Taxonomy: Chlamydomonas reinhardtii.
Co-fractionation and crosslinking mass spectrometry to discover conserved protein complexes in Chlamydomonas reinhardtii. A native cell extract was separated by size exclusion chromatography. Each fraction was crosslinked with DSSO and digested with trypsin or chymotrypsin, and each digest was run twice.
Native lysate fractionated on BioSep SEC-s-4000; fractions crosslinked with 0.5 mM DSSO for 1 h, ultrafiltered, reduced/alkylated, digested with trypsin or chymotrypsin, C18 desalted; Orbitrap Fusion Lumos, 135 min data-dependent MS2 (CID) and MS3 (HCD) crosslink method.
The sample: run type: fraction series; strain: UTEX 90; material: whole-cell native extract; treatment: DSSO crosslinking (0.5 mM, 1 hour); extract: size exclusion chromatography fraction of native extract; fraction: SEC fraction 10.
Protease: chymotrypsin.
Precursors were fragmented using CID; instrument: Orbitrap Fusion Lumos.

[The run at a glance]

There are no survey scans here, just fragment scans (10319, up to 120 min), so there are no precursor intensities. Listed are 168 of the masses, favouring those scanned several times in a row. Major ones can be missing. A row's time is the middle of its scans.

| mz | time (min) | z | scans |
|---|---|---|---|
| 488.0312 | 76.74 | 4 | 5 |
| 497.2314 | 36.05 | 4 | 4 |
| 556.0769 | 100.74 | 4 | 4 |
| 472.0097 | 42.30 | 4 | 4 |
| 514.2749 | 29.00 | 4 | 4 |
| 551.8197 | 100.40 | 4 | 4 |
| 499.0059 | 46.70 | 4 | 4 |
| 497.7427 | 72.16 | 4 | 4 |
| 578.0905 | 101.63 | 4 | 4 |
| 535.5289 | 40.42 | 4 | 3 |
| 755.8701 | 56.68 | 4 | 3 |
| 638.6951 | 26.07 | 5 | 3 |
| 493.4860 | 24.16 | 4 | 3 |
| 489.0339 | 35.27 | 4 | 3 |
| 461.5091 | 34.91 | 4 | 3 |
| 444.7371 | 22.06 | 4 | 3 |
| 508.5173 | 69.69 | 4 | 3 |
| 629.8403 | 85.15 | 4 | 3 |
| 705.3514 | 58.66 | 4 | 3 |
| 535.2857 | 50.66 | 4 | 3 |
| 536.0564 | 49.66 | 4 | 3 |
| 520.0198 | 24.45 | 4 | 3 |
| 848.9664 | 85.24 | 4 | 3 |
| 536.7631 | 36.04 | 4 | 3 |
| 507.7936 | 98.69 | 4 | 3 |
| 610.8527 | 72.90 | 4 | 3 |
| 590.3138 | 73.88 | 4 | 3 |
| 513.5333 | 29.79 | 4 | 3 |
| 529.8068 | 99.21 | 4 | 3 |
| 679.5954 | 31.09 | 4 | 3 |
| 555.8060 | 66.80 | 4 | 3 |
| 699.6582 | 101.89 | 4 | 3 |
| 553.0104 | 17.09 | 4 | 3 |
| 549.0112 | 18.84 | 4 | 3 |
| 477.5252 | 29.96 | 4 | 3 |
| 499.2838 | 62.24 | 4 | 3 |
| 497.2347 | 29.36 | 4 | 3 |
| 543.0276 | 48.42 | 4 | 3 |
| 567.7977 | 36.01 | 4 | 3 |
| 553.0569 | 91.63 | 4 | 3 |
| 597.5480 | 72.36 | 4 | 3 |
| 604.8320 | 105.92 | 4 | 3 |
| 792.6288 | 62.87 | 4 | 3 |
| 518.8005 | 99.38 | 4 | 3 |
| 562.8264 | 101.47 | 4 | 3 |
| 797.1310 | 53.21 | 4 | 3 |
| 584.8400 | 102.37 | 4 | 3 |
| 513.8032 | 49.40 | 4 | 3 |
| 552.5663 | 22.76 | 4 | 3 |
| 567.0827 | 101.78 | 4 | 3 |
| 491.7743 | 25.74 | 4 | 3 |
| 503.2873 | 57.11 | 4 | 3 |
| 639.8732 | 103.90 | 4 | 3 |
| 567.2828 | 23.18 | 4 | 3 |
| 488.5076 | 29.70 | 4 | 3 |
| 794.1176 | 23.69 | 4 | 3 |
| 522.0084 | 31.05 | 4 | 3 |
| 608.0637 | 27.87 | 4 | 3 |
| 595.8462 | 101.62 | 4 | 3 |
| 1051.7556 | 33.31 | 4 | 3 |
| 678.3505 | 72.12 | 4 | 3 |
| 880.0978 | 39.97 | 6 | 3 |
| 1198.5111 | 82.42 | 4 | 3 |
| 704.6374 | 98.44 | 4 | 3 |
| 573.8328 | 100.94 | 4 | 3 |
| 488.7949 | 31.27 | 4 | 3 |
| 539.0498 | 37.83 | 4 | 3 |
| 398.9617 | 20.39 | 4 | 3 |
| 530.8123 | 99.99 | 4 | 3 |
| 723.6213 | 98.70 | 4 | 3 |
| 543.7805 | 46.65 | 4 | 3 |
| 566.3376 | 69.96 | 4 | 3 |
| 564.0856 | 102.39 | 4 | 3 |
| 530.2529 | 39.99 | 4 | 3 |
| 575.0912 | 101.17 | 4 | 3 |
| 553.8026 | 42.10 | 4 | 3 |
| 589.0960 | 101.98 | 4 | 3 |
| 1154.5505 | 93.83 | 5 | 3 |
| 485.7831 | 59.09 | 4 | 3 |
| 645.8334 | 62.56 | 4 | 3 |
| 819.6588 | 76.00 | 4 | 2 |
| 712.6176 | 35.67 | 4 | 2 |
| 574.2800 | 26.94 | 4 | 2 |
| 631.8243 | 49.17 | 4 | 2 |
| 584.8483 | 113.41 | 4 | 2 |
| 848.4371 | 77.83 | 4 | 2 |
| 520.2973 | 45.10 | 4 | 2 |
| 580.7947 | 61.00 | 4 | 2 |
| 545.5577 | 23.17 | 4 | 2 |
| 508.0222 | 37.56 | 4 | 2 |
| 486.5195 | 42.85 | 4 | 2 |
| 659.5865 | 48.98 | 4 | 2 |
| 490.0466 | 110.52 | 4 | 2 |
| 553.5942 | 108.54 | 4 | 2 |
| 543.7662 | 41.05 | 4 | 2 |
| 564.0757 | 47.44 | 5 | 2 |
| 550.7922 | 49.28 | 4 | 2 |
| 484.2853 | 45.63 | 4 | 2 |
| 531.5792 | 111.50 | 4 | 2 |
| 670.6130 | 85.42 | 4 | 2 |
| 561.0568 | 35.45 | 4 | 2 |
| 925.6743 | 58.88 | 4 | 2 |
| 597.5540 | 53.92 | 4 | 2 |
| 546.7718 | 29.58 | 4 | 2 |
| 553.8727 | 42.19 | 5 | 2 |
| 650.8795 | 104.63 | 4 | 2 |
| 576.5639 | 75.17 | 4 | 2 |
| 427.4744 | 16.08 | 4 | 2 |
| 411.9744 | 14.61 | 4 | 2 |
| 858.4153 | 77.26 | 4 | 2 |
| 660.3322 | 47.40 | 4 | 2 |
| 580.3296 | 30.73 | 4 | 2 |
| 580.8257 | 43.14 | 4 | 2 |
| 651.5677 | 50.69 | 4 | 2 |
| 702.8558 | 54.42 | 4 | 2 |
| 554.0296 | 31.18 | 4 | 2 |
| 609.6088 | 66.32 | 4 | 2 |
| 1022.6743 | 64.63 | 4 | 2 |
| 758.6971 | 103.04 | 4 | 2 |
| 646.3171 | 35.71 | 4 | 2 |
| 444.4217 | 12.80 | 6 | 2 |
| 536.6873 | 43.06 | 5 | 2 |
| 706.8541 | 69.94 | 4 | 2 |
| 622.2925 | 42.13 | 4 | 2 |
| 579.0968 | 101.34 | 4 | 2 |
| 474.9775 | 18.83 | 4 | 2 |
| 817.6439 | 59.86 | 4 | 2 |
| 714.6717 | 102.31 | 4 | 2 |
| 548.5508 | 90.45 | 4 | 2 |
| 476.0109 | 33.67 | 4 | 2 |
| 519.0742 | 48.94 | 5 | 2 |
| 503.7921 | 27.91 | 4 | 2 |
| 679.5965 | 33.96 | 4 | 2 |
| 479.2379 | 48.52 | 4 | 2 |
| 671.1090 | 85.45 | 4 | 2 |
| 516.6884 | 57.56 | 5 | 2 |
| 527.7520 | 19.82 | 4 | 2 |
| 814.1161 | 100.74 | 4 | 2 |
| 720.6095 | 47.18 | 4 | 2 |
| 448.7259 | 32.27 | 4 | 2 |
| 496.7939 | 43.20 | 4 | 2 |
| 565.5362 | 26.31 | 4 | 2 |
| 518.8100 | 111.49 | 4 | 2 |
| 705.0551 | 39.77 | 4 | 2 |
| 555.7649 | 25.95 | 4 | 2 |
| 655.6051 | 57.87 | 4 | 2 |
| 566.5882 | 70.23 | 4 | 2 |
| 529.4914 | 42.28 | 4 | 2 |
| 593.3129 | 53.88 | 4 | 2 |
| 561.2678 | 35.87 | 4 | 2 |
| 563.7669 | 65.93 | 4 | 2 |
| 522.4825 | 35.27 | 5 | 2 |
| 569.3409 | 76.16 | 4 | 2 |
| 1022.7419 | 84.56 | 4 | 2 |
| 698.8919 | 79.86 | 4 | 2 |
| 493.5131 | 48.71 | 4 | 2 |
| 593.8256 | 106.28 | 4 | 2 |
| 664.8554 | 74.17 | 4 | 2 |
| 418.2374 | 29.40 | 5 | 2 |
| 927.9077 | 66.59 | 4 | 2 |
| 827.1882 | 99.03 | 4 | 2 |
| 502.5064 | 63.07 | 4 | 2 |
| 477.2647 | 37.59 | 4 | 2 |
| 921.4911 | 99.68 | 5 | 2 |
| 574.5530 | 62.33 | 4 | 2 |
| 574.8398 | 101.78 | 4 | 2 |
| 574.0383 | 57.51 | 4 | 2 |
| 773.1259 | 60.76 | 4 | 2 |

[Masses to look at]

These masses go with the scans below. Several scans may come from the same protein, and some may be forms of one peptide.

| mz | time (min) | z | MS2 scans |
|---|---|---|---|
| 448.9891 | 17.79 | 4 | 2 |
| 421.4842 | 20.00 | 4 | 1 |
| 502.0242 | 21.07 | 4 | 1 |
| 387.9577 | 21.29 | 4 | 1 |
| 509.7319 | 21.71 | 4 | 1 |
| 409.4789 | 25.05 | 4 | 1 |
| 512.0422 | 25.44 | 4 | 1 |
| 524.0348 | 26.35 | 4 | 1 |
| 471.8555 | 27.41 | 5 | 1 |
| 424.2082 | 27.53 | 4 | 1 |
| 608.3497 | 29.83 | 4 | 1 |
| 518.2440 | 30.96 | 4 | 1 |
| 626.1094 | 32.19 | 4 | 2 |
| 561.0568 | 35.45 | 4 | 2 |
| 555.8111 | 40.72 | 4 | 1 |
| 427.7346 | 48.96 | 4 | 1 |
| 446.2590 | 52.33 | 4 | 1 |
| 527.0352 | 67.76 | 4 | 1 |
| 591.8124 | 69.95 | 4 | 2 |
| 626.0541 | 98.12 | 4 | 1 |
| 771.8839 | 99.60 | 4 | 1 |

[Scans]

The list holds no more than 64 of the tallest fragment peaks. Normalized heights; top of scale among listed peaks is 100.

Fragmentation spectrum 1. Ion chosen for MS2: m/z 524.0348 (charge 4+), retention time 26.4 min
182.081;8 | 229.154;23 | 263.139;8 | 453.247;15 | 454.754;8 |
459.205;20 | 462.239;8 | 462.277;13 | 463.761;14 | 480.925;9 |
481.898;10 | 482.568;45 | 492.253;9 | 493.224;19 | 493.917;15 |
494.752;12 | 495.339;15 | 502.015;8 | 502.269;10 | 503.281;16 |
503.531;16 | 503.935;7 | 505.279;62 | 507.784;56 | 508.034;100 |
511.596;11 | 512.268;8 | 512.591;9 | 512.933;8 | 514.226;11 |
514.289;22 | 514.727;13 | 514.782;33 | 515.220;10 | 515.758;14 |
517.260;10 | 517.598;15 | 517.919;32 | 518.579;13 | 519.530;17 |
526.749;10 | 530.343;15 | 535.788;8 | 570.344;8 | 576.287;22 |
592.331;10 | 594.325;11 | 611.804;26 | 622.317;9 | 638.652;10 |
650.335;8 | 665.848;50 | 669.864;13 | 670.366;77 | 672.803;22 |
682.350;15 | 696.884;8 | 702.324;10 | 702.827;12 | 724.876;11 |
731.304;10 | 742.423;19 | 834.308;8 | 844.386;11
Fragment annotation: none made
ID: none found

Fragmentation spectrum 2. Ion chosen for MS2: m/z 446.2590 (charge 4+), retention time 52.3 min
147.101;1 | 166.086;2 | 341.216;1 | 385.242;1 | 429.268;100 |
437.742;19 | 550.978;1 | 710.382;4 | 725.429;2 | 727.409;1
Fragment annotation: none made
ID: none found

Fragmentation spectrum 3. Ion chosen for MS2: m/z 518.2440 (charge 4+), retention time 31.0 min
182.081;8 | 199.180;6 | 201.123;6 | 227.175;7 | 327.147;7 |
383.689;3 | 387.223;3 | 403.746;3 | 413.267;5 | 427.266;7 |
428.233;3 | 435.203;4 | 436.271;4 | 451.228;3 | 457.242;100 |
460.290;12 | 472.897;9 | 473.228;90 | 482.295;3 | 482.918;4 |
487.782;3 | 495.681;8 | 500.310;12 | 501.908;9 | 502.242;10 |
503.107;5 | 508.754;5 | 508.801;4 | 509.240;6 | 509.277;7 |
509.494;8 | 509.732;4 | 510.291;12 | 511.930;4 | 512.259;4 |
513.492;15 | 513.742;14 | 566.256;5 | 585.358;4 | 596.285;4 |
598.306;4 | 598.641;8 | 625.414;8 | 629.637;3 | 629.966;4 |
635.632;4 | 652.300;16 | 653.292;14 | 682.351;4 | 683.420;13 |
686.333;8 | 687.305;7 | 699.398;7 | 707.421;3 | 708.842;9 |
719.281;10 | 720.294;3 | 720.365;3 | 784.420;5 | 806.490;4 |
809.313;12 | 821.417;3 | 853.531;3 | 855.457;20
Fragment annotation: 473.23 -> b13+++ isotope, 652.30 -> b12++, 513.49 -> precursor-H2O++++, 653.29 -> y5, 513.74 -> precursor-NH3++++, 502.24 -> b14+++ isotope, 708.84 -> b13++, 501.91 -> b14+++, 472.90 -> b13+++, 327.15 -> y5++, 201.12 -> a2, 566.26 -> y4, 435.20 -> b12+++, 383.69 -> y6++, 451.23 -> y3
ID: VEM[+15.9949]ARKEDADAALSDERF with an M+1 precursor 60%
From: Eukaryotic translation initiation factor 3 subunit B (CHLRE_03g190100v5, A8IRV6), if the peptide is right

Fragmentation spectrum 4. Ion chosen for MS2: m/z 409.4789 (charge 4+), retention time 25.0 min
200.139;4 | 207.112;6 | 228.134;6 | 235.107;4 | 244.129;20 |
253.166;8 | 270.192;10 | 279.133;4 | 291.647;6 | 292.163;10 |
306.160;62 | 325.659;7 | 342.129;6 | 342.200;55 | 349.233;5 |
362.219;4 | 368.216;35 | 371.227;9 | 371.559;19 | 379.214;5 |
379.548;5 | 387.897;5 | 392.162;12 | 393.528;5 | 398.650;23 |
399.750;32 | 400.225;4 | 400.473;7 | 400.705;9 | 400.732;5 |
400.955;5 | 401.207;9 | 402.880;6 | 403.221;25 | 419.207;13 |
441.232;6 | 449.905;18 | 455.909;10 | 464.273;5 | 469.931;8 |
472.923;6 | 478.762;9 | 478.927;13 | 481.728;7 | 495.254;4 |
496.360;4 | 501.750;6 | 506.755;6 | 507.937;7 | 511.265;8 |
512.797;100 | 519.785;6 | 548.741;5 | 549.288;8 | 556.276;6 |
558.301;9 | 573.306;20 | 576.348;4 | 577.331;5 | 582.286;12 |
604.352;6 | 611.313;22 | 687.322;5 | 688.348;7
Fragment annotation: 512.80 -> y9++, 306.16 -> b5++, 342.20 -> y9+++, 399.75 -> y7++, 611.31 -> b5, 419.21 -> b7++, 270.19 -> b2, 455.91 -> y12+++, 253.17 -> b2-NH3, 507.94 -> y13+++, 342.13 -> internal-PDE, 464.27 -> y8++, 349.23 -> b3-H2O
ID: LRPDEPEPSRGRIL 90%
From: DNA damage-binding protein 1 (CHLRE_10g432000v5, A0A2K3D9X5)

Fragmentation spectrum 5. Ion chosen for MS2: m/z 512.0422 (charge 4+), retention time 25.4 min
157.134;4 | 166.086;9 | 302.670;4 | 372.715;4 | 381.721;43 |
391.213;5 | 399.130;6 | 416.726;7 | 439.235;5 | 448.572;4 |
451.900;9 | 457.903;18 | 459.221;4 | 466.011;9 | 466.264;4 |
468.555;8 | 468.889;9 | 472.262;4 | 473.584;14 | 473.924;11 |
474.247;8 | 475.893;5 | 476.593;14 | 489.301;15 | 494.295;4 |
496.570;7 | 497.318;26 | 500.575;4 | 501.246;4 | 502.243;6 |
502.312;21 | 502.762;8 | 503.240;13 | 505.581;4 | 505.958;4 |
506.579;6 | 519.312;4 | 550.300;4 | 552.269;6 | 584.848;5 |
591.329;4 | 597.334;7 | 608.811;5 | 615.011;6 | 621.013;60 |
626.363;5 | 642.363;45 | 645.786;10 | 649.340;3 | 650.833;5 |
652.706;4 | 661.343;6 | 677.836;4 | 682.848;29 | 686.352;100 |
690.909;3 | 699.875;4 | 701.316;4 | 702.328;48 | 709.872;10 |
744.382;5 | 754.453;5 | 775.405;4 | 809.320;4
Fragment annotation: 621.01 -> y17+++, 642.36 -> b12++, 381.72 -> y7++, 466.01 -> y17++++, 474.25 -> y13+++, 597.33 -> y16+++, 439.24 -> y8++, 584.85 -> b11++, 608.81 -> y11-H2O++, 699.88 -> b13++, 157.13 -> a2, 519.31 -> y5, 372.72 -> y7-H2O++, 466.26 -> y17++++ isotope, 652.71 -> b18+++
ID: AIAIKKVSELDDDKTKTVA 85%
From: Uncharacterized protein (CHLRE_06g272850v5, A8HVP7)

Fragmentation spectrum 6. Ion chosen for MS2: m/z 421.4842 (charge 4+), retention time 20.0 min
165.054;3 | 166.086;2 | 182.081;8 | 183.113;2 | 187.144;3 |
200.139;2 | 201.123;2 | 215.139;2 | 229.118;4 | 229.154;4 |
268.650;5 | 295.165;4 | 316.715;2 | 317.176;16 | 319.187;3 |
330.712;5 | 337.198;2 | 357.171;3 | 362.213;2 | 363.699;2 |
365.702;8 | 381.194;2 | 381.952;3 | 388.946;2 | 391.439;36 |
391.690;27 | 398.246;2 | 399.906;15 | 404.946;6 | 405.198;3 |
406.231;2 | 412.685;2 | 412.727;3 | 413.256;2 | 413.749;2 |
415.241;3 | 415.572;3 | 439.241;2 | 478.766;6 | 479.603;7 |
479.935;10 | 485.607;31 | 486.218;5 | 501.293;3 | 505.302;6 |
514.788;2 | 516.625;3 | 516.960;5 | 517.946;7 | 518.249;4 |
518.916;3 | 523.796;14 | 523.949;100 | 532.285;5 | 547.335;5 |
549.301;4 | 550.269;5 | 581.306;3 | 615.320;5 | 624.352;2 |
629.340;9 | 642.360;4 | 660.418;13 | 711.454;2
Fragment annotation: 523.95 -> y13+++, 485.61 -> y12+++, 399.91 -> y10+++, 478.77 -> y8++, 486.22 -> b4, 229.12 -> b2, 201.12 -> a2, 362.21 -> y9+++
ID: IDQEIKTGEQPRIR 80%
From: S1 motif domain-containing protein (CHLRE_10g428750v5, A0A2K3D9Q2), if the peptide is right

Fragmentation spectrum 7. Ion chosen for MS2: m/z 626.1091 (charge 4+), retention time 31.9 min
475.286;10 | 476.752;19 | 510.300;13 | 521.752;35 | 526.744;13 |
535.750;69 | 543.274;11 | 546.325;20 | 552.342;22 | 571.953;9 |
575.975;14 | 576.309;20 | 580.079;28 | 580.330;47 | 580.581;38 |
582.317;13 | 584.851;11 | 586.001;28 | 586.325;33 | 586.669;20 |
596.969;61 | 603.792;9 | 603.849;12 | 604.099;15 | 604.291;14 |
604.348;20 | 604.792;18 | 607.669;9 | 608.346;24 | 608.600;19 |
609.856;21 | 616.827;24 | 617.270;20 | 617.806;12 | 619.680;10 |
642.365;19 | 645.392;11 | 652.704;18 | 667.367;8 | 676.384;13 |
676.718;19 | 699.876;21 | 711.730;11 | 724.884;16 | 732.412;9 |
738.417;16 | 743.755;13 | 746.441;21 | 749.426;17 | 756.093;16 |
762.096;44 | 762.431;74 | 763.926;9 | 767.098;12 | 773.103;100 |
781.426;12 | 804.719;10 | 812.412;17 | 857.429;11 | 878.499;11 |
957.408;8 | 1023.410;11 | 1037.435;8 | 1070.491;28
Relative to scan 5, this peptide measures about 456.27 Da heavier. Shared peaks include scan 5's b11++, b12++, b13++ and b18+++. Shifted by that mass, divided by the ion's charge: scan 5's y7++ to 609.86 (y12++ here), y8++ to 667.37 (y13++ here), y16+++ to 749.43 (y21+++ here), y17+++ to 773.10 (y22+++ here), y17++++ to 580.08 (y22++++ here).
Fragment annotation: 773.10 -> y22+++, 762.43 -> b22+++ isotope, 580.33 -> y22++++ isotope, 762.10 -> b22+++, 580.58 -> y22++++ 2nd isotope, 580.08 -> y22++++, 586.00 -> b16+++, 608.35 -> y23++++, 552.34 -> y11++, 746.44 -> y8, 609.86 -> y12++, 699.88 -> b13++, 546.33 -> y6, 608.60 -> y23++++ isotope, 642.37 -> b12++, 676.72 -> b19+++ isotope, 652.70 -> b18+++, 749.43 -> y21+++, 738.42 -> b21+++, 724.88 -> y14++, 676.38 -> b19+++, 781.43 -> y15++, 645.39 -> y7, 584.85 -> b11++, 711.73 -> y20+++, 878.50 -> b16++, 475.29 -> y5, 619.68 -> b17+++, 763.93 -> b14++, 667.37 -> y13++
ID: AIAIKKVSELDDDKTKTVASVAKA 99%
From: Uncharacterized protein (CHLRE_06g272850v5, A8HVP7)

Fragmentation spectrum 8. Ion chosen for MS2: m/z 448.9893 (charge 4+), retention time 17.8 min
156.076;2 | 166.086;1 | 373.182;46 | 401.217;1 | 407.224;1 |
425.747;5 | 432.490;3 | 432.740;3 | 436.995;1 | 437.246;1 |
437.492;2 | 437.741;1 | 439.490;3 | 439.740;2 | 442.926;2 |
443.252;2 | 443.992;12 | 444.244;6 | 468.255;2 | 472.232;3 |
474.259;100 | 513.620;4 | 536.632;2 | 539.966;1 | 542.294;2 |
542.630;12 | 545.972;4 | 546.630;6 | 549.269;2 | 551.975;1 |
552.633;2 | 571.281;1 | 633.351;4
Fragment annotation: 474.26 -> y13+++, 373.18 -> b3, 546.63 -> b15+++, 425.75 -> y8++, 472.23 -> b8++, 156.08 -> y1, 549.27 -> b10++
ID: RTDVRGEEPGLTRVAH 80%
From: Uncharacterized protein (CHLRE_07g352000v5, A0A2K3DLE7), if the peptide is right

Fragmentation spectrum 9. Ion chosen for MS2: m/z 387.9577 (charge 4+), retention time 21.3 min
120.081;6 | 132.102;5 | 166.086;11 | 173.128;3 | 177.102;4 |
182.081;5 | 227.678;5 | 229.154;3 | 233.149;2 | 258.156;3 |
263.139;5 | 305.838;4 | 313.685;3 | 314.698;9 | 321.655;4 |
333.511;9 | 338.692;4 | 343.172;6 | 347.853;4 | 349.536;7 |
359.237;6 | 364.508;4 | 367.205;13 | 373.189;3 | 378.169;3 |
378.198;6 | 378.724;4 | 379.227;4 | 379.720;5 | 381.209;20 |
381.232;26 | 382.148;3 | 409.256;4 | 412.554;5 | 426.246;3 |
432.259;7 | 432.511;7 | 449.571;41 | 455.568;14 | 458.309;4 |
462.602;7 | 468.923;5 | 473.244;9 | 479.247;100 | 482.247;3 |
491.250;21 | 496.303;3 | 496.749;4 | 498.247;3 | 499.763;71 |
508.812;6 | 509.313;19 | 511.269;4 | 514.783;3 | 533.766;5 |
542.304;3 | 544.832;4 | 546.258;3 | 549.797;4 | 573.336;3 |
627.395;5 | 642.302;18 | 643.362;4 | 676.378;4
Fragment annotation: 479.25 -> y12+++, 455.57 -> y11+++, 473.24 -> b12+++, 359.24 -> y3, 412.55 -> y10+++, 132.10 -> y1, 364.51 -> b9+++, 549.80 -> y9++, 458.31 -> y4, 546.26 -> b9++
ID: LAEHEREPEVRAL 99%
From: Uncharacterized protein (CHLRE_07g351000v5, A0A2K3DLB1)

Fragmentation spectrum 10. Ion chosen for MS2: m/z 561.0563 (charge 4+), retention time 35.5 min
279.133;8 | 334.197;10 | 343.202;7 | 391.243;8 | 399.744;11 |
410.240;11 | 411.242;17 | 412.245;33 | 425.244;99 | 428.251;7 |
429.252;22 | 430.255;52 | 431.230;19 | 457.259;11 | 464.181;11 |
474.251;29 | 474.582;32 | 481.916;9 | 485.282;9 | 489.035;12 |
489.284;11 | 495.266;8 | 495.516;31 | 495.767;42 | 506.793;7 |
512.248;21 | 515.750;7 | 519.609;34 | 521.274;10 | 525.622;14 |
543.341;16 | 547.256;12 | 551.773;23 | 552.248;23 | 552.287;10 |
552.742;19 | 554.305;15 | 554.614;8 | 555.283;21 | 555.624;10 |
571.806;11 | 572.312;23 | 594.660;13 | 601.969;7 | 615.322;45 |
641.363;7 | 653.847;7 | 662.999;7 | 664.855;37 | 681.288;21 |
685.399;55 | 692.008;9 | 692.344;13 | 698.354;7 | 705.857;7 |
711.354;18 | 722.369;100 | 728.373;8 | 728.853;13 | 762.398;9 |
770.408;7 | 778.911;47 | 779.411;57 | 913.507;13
Fragment annotation: 722.37 -> y13++, 779.41 -> y14++ isotope, 685.40 -> b7, 778.91 -> y14++, 615.32 -> y11++, 664.86 -> y12++, 519.61 -> y14+++, 572.31 -> b6, 555.28 -> b6-NH3, 554.31 -> b6-H2O, 913.51 -> b9, 399.74 -> b8++, 457.26 -> b9++, 571.81 -> y10++, 334.20 -> b7-H2O++, 485.28 -> b5, 481.92 -> y13+++, 506.79 -> b10++
ID: RVSAASLLDVSTTTDKKGKTY 90%
From: Oxygen-evolving enhancer protein 2, chloroplastic (PSBP, P11471)

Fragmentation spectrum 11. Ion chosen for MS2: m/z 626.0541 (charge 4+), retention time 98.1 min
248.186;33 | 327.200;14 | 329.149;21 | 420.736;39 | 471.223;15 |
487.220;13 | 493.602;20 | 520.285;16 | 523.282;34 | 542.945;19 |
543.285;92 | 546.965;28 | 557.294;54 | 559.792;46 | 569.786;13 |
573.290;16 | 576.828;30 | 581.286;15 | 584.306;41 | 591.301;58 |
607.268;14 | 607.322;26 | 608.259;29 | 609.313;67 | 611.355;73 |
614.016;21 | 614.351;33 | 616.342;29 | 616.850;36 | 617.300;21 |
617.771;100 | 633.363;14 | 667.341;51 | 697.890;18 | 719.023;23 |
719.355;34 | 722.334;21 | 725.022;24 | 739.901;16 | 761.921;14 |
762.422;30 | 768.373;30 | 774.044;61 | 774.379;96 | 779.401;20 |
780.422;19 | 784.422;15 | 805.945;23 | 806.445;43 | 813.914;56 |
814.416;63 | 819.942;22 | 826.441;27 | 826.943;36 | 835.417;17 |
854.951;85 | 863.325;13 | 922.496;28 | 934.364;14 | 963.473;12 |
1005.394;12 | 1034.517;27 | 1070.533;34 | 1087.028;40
Fragment annotation: 814.42 -> b8, 1087.03 -> b23++, 819.94 -> b18++, 329.15 -> y2, 739.90 -> b16-H2O++, 784.42 -> b17++, 934.36 -> y8, 863.33 -> y7, 487.22 -> y4, 1005.39 -> y9
ID: VVDARSDAVAAIAASVAANDM[+15.9949]TGFY 90%
From: Uncharacterized protein (CHLRE_10g463370v5, A0A2K3DC16)

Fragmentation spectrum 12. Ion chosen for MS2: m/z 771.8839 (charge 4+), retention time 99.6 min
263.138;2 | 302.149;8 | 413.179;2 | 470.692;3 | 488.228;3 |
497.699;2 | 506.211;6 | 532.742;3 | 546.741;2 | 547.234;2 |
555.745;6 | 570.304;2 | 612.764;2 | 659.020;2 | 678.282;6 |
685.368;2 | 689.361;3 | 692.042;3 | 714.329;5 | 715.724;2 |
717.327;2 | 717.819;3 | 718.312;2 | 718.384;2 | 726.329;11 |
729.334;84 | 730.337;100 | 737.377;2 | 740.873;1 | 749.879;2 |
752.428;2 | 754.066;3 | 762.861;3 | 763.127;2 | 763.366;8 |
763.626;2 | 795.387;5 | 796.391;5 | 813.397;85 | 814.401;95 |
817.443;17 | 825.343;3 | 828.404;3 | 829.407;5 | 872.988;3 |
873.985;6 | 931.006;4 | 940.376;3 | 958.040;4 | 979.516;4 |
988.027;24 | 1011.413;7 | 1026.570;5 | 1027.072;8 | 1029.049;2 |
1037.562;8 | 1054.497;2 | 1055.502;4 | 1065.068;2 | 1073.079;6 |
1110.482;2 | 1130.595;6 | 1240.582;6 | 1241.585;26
Fragment annotation: 988.03 -> y18++, 817.44 -> y15++, 726.33 -> b12++, 1037.56 -> y19++, 1011.41 -> b8, 1130.60 -> y21++, 506.21 -> b8++, 1073.08 -> y20++, 678.28 -> b5, 555.75 -> b9++, 873.99 -> y16++, 931.01 -> y17++, 979.52 -> y18-NH3++, 940.38 -> b7, 692.04 -> y19+++, 717.82 -> b12-NH3++, 470.69 -> b7++, 754.07 -> y21+++, 547.23 -> b9-NH3++, 659.02 -> y18+++, 1110.48 -> b9, 715.72 -> y20+++, 546.74 -> b9-H2O++, 717.33 -> b12-H2O++, 612.76 -> b10++, 413.18 -> b6++, 1029.05 -> y19-NH3++, 497.70 -> b8-NH3++
ID: RYEDNFDAVNNLVVIAQDTDKKAIADF 90%
From: Oxygen-evolving enhancer protein 2, chloroplastic (PSBP, P11471)

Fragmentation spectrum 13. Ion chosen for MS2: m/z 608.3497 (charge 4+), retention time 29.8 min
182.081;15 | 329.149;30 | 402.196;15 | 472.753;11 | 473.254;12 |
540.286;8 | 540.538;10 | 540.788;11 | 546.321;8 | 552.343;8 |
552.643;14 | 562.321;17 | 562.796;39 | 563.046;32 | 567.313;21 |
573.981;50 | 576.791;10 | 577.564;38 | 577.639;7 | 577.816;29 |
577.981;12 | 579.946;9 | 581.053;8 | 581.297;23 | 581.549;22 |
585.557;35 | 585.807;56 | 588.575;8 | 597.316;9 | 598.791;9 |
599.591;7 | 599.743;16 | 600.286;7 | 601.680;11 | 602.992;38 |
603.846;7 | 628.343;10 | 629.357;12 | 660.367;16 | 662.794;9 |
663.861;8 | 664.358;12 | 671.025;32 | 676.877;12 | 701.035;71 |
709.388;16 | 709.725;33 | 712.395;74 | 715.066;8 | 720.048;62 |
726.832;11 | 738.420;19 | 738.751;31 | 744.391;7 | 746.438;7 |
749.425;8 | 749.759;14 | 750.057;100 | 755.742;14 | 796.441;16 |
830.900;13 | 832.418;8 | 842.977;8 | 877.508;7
Fragment annotation: none made
ID: not identified

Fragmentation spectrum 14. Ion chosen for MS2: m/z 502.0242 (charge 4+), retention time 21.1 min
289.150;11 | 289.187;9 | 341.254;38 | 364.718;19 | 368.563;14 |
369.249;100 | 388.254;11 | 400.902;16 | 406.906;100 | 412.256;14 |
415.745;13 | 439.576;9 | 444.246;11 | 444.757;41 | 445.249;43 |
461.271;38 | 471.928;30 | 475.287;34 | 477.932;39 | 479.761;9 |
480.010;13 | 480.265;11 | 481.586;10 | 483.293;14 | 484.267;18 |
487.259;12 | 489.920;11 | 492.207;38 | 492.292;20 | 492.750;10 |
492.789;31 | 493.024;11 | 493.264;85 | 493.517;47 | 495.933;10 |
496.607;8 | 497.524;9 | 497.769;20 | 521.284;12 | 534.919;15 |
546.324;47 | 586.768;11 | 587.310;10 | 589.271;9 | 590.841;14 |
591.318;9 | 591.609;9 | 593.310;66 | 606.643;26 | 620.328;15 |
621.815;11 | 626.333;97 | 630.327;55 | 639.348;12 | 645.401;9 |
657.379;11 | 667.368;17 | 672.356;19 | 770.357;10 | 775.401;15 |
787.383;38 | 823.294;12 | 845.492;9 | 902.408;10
Relative to scan 7, this peptide measures about 496.34 Da lighter. The peaks in common include that scan's y5, y6 and y13++. Shifted by that mass, divided by the ion's charge: that scan's b16++ to 630.33 (b11++ here), b18+++ to 487.26 (b13+++ here).
Fragment annotation: 406.91 -> y12+++, 626.33 -> y18+++, 593.31 -> y17+++, 630.33 -> b11++, 546.32 -> y6, 445.25 -> y13+++, 787.38 -> b7, 475.29 -> y5, 497.77 -> precursor-NH3++++, 672.36 -> b6, 364.72 -> y8-H2O++, 667.37 -> y13++, 368.56 -> y11+++, 487.26 -> b13+++, 639.35 -> b18+++, 521.28 -> y15+++, 621.82 -> b11-NH3++, 444.25 -> b4, 388.25 -> y4, 902.41 -> b8, 770.36 -> b7-NH3, 289.19 -> y3, 497.52 -> precursor-H2O++++
ID: KVSELDDDKTKTVASVAKA 99%
From: Uncharacterized protein (CHLRE_06g272850v5, A8HVP7)

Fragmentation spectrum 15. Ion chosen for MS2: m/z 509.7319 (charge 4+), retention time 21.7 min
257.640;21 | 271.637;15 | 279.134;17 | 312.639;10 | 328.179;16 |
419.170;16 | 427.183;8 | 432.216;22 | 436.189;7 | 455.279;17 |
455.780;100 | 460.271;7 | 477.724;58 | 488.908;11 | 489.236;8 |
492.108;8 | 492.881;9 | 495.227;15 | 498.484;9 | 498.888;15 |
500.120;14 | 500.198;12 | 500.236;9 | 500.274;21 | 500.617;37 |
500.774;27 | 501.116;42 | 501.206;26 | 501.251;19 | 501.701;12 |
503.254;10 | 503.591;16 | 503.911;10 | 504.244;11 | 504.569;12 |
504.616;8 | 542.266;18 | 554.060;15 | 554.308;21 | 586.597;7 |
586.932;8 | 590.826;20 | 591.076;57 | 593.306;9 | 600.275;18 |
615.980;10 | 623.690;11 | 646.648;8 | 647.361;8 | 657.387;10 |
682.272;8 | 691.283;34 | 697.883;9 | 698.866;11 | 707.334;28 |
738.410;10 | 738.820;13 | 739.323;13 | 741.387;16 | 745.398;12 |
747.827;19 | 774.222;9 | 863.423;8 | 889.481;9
Fragment annotation: 691.28 -> y11++, 747.83 -> y12++, 542.27 -> b5, 279.13 -> y2, 498.89 -> y12+++, 271.64 -> b5++, 739.32 -> y12-H2O++ isotope, 738.82 -> y12-H2O++, 586.93 -> b15+++ isotope, 682.27 -> y11-H2O++, 586.60 -> b15+++
ID: GRNDVLGTC[+57.0215]RTEHM[+15.9949]NPY 75%
From: Intraflagellar transport protein 172 (IFT172, Q5DM57), if the peptide is right

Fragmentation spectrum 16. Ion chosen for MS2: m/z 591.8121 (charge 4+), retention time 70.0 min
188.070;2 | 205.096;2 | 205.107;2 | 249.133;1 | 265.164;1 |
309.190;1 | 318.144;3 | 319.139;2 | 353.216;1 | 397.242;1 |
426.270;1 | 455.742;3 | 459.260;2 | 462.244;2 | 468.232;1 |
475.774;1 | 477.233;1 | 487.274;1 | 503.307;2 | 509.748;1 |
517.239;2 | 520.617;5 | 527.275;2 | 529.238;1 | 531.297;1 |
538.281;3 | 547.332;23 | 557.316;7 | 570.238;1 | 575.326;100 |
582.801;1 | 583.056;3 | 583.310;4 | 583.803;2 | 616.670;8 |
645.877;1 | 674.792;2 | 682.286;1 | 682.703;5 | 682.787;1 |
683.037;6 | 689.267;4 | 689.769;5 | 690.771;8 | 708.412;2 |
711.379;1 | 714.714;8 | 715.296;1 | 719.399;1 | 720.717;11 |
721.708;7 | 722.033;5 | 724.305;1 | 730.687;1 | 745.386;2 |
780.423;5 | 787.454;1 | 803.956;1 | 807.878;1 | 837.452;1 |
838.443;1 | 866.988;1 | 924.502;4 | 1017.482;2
Fragment annotation: 720.72 -> b20+++, 616.67 -> b17+++, 683.04 -> b19+++ isotope, 682.70 -> b19+++, 924.50 -> b17++, 205.10 -> y1, 319.14 -> y2, 517.24 -> y4, 866.99 -> b16++, 529.24 -> y9-NH3++, 807.88 -> y14-NH3++, 645.88 -> b12++
ID: IAAVKHLESVIETRNADPTNW 80%
From: Lipoxygenase (CHLRE_12g512300v5, A0A2K3D2I6), if the peptide is right

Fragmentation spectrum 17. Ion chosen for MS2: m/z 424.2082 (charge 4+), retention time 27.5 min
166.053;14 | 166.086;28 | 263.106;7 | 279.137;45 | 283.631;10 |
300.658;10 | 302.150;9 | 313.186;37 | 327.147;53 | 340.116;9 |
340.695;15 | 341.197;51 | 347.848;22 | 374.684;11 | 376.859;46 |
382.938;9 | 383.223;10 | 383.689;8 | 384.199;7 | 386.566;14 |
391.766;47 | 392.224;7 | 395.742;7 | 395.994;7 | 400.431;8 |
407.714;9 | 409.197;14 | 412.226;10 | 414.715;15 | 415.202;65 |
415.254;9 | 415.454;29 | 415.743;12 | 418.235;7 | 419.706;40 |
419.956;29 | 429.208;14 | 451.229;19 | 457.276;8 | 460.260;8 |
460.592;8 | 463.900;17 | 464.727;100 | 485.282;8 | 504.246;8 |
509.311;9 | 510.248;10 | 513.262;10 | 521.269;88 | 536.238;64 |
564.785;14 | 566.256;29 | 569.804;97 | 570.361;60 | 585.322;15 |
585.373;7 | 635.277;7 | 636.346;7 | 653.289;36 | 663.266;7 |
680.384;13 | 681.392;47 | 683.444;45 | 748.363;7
Fragment annotation: 464.73 -> b9++, 521.27 -> b10++, 415.20 -> b12+++, 327.15 -> y5++, 376.86 -> b11+++, 419.71 -> precursor-H2O++++, 653.29 -> y5, 566.26 -> y4, 419.96 -> precursor-NH3++++, 166.09 -> y1, 347.85 -> b10+++, 451.23 -> y3, 564.79 -> b11++, 429.21 -> b8++, 374.68 -> y6-H2O++, 300.66 -> b5++, 283.63 -> y4++, 510.25 -> b14+++, 485.28 -> b4, 383.69 -> y6++, 748.36 -> y6-H2O, 635.28 -> y5-H2O
ID: ARKEDADAALSDERF 99%
From: Eukaryotic translation initiation factor 3 subunit B (CHLRE_03g190100v5, A8IRV6)

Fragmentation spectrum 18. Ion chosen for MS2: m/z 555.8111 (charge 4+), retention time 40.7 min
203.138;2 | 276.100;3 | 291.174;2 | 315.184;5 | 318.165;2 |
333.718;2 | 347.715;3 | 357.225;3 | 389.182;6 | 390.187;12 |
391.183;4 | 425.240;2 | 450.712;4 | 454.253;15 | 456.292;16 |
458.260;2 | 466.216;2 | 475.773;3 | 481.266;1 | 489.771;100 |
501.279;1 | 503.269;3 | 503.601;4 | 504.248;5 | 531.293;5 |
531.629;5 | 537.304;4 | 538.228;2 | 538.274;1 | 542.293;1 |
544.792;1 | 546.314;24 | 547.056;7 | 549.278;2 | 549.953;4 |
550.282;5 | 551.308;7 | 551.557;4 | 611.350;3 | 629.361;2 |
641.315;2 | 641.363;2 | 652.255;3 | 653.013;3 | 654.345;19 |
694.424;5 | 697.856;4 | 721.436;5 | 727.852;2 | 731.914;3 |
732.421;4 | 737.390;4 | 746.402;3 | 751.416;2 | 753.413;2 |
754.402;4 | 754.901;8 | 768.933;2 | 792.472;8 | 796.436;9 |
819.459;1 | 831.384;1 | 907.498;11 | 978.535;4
Fragment annotation: 796.44 -> b14++, 754.90 -> y14-H2O++, 551.31 -> precursor-H2O++++, 315.18 -> y6++, 531.63 -> b14+++ isotope, 531.29 -> b14+++, 694.42 -> b6, 551.56 -> precursor-NH3++++, 732.42 -> b13++ isotope, 611.35 -> y6-H2O, 357.23 -> a3, 731.91 -> b13++, 347.72 -> b6++, 291.17 -> b5++, 629.36 -> y6
ID: VERVPIPVKESLDEPTAKVN 60%
From: Uncharacterized protein (CHLRE_17g744147v5, A0A2K3CS00), if the peptide is right

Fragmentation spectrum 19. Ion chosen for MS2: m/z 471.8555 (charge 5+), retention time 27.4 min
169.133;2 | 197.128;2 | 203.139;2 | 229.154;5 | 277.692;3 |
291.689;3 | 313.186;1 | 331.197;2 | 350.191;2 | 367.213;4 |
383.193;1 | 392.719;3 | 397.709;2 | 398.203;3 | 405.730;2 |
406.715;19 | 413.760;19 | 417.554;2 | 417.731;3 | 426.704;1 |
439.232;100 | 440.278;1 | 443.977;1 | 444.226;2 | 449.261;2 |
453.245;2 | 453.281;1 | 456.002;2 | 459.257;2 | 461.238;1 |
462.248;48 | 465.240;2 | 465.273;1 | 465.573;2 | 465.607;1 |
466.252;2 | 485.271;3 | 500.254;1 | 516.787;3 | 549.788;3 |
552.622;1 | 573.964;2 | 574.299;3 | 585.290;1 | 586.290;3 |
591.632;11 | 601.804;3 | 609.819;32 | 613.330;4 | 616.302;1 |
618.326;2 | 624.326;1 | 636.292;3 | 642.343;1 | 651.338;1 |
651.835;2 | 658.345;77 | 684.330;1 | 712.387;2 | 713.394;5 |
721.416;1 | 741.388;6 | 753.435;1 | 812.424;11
Fragment annotation: 591.63 -> y16+++, 291.69 -> b5++, 549.79 -> y9++, 203.14 -> y2, 500.25 -> y8++
ID: NVRVLPGHTPGQVVEHM[+15.9949]QRAL with an M+1 precursor 35%
From: Peptidase M20 dimerisation domain-containing protein (CHLRE_12g508500v5, A8IKB4), if the peptide is right

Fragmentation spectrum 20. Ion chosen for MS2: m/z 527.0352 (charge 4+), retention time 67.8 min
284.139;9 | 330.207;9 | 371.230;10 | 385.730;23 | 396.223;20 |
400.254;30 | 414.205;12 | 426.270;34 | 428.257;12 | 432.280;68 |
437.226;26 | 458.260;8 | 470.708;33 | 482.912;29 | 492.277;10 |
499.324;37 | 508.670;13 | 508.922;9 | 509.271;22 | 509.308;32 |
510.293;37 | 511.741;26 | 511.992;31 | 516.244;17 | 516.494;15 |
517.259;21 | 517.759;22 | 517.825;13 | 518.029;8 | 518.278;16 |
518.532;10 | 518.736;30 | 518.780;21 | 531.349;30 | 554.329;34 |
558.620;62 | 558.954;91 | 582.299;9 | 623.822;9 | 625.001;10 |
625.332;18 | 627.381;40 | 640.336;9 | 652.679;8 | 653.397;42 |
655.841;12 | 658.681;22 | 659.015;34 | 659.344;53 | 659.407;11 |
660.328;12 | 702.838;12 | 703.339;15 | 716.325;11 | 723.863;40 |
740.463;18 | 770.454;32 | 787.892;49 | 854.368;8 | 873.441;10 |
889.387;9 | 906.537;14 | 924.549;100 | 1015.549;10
Fragment annotation: 558.95 -> b15+++ isotope, 432.28 -> y4, 558.62 -> b15+++, 659.34 -> b12++, 787.89 -> b14++, 723.86 -> b13++, 659.02 -> b18+++ isotope, 400.25 -> internal-VAKT, 531.35 -> y5, 482.91 -> b13+++, 658.68 -> b18+++, 625.33 -> b17+++ isotope, 659.41 -> y6, 625.00 -> b17+++, 1015.55 -> y18-H2O++, 582.30 -> b16+++, 623.82 -> b11++, 330.21 -> y6++
ID: GIFERSGKEELAEQVAKTL 90%
From: S1 motif domain-containing protein (CHLRE_10g428750v5, A0A2K3D9Q2)

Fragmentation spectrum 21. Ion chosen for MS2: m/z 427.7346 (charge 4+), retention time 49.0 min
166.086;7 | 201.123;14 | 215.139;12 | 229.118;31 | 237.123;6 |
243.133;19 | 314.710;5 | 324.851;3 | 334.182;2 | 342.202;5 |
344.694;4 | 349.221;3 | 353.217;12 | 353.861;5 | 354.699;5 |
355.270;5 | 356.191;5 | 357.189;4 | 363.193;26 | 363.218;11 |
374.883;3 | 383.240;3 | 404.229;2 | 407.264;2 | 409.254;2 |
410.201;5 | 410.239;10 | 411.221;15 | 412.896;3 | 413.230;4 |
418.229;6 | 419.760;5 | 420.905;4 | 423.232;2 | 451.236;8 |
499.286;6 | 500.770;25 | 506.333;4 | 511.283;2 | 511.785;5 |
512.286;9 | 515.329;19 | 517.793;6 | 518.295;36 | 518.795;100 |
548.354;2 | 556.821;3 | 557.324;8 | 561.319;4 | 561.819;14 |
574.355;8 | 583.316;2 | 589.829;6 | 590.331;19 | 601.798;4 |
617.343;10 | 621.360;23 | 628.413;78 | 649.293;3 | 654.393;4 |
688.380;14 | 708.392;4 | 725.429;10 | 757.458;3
Fragment annotation: 363.19 -> b9+++, 500.77 -> b8++, 621.36 -> y5, 451.24 -> b7++, 166.09 -> y1, 517.79 -> y9++, 354.70 -> y6++, 506.33 -> y4, 708.39 -> y6, 601.80 -> b10++, 407.26 -> y3, 404.23 -> y7++, 334.18 -> b8+++, 423.23 -> precursor-H2O++++
ID: RQKNM[+15.9949]LNVSDVKLF 99%
From: Eukaryotic translation initiation factor 3 subunit B (CHLRE_03g190100v5, A8IRV6)

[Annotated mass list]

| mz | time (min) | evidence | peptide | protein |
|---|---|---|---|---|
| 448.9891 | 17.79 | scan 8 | RTDVRGEEPGLTRVAH (uncertain) | Uncharacterized protein (A0A2K3DLE7), if the peptide is right |
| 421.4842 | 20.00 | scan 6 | IDQEIKTGEQPRIR (uncertain) | S1 motif domain-containing protein (A0A2K3D9Q2), if the peptide is right |
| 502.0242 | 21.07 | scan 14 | KVSELDDDKTKTVASVAKA | Uncharacterized protein (A8HVP7) |
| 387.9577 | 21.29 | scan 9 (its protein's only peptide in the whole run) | LAEHEREPEVRAL | Uncharacterized protein (A0A2K3DLB1) (rests on one peptide) |
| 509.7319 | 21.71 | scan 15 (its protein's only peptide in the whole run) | GRNDVLGTC[+57.0215]RTEHM[+15.9949]NPY (uncertain) | IFT172, if the peptide is right (rests on one peptide) |
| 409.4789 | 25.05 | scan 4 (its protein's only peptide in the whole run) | LRPDEPEPSRGRIL | DNA damage-binding protein 1 (A0A2K3D9X5) (rests on one peptide) |
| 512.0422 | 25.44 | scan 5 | AIAIKKVSELDDDKTKTVA | Uncharacterized protein (A8HVP7) |
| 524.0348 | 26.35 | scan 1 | unassigned | - |
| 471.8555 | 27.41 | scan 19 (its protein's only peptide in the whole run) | NVRVLPGHTPGQVVEHM[+15.9949]QRAL with an M+1 precursor (only a guess) | Peptidase M20 dimerisation domain-containing protein (A8IKB4), if the peptide is right (rests on one peptide) |
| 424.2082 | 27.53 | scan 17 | ARKEDADAALSDERF | Eukaryotic translation initiation factor 3 subunit B (A8IRV6) |
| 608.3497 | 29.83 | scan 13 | unassigned | - |
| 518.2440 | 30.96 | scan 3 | VEM[+15.9949]ARKEDADAALSDERF with an M+1 precursor (uncertain) | Eukaryotic translation initiation factor 3 subunit B (A8IRV6), if the peptide is right |
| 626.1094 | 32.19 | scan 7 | AIAIKKVSELDDDKTKTVASVAKA | Uncharacterized protein (A8HVP7) |
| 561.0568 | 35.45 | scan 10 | RVSAASLLDVSTTTDKKGKTY | PSBP |
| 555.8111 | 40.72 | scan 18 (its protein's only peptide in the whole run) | VERVPIPVKESLDEPTAKVN (uncertain) | Uncharacterized protein (A0A2K3CS00), if the peptide is right (rests on one peptide) |
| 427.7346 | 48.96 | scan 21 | RQKNM[+15.9949]LNVSDVKLF | Eukaryotic translation initiation factor 3 subunit B (A8IRV6) |
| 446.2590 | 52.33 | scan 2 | unassigned | - |
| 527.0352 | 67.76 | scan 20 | GIFERSGKEELAEQVAKTL | S1 motif domain-containing protein (A0A2K3D9Q2) |
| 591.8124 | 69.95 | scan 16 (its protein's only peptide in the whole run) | IAAVKHLESVIETRNADPTNW (uncertain) | Lipoxygenase (A0A2K3D2I6), if the peptide is right (rests on one peptide) |
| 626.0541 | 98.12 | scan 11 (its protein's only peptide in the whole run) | VVDARSDAVAAIAASVAANDM[+15.9949]TGFY | Uncharacterized protein (A0A2K3DC16) (rests on one peptide) |
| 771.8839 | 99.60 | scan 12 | RYEDNFDAVNNLVVIAQDTDKKAIADF | PSBP |

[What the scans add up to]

- Scans 5, 7 and 14: 3 peptides of Uncharacterized protein (CHLRE_06g272850v5, A8HVP7). These scans cover residues 212-235 of its 235 residues.
- Scans 10 and 12: 2 peptides of Oxygen-evolving enhancer protein 2, chloroplastic (PSBP, P11471). These scans cover residues 105-131 and 164-184 of its 245 residues.
- Scans 17 and 21: 2 peptides of Eukaryotic translation initiation factor 3 subunit B (CHLRE_03g190100v5, A8IRV6). These scans cover residues 121-135 and 409-422 of its 718 residues. Scan 3 may belong here too.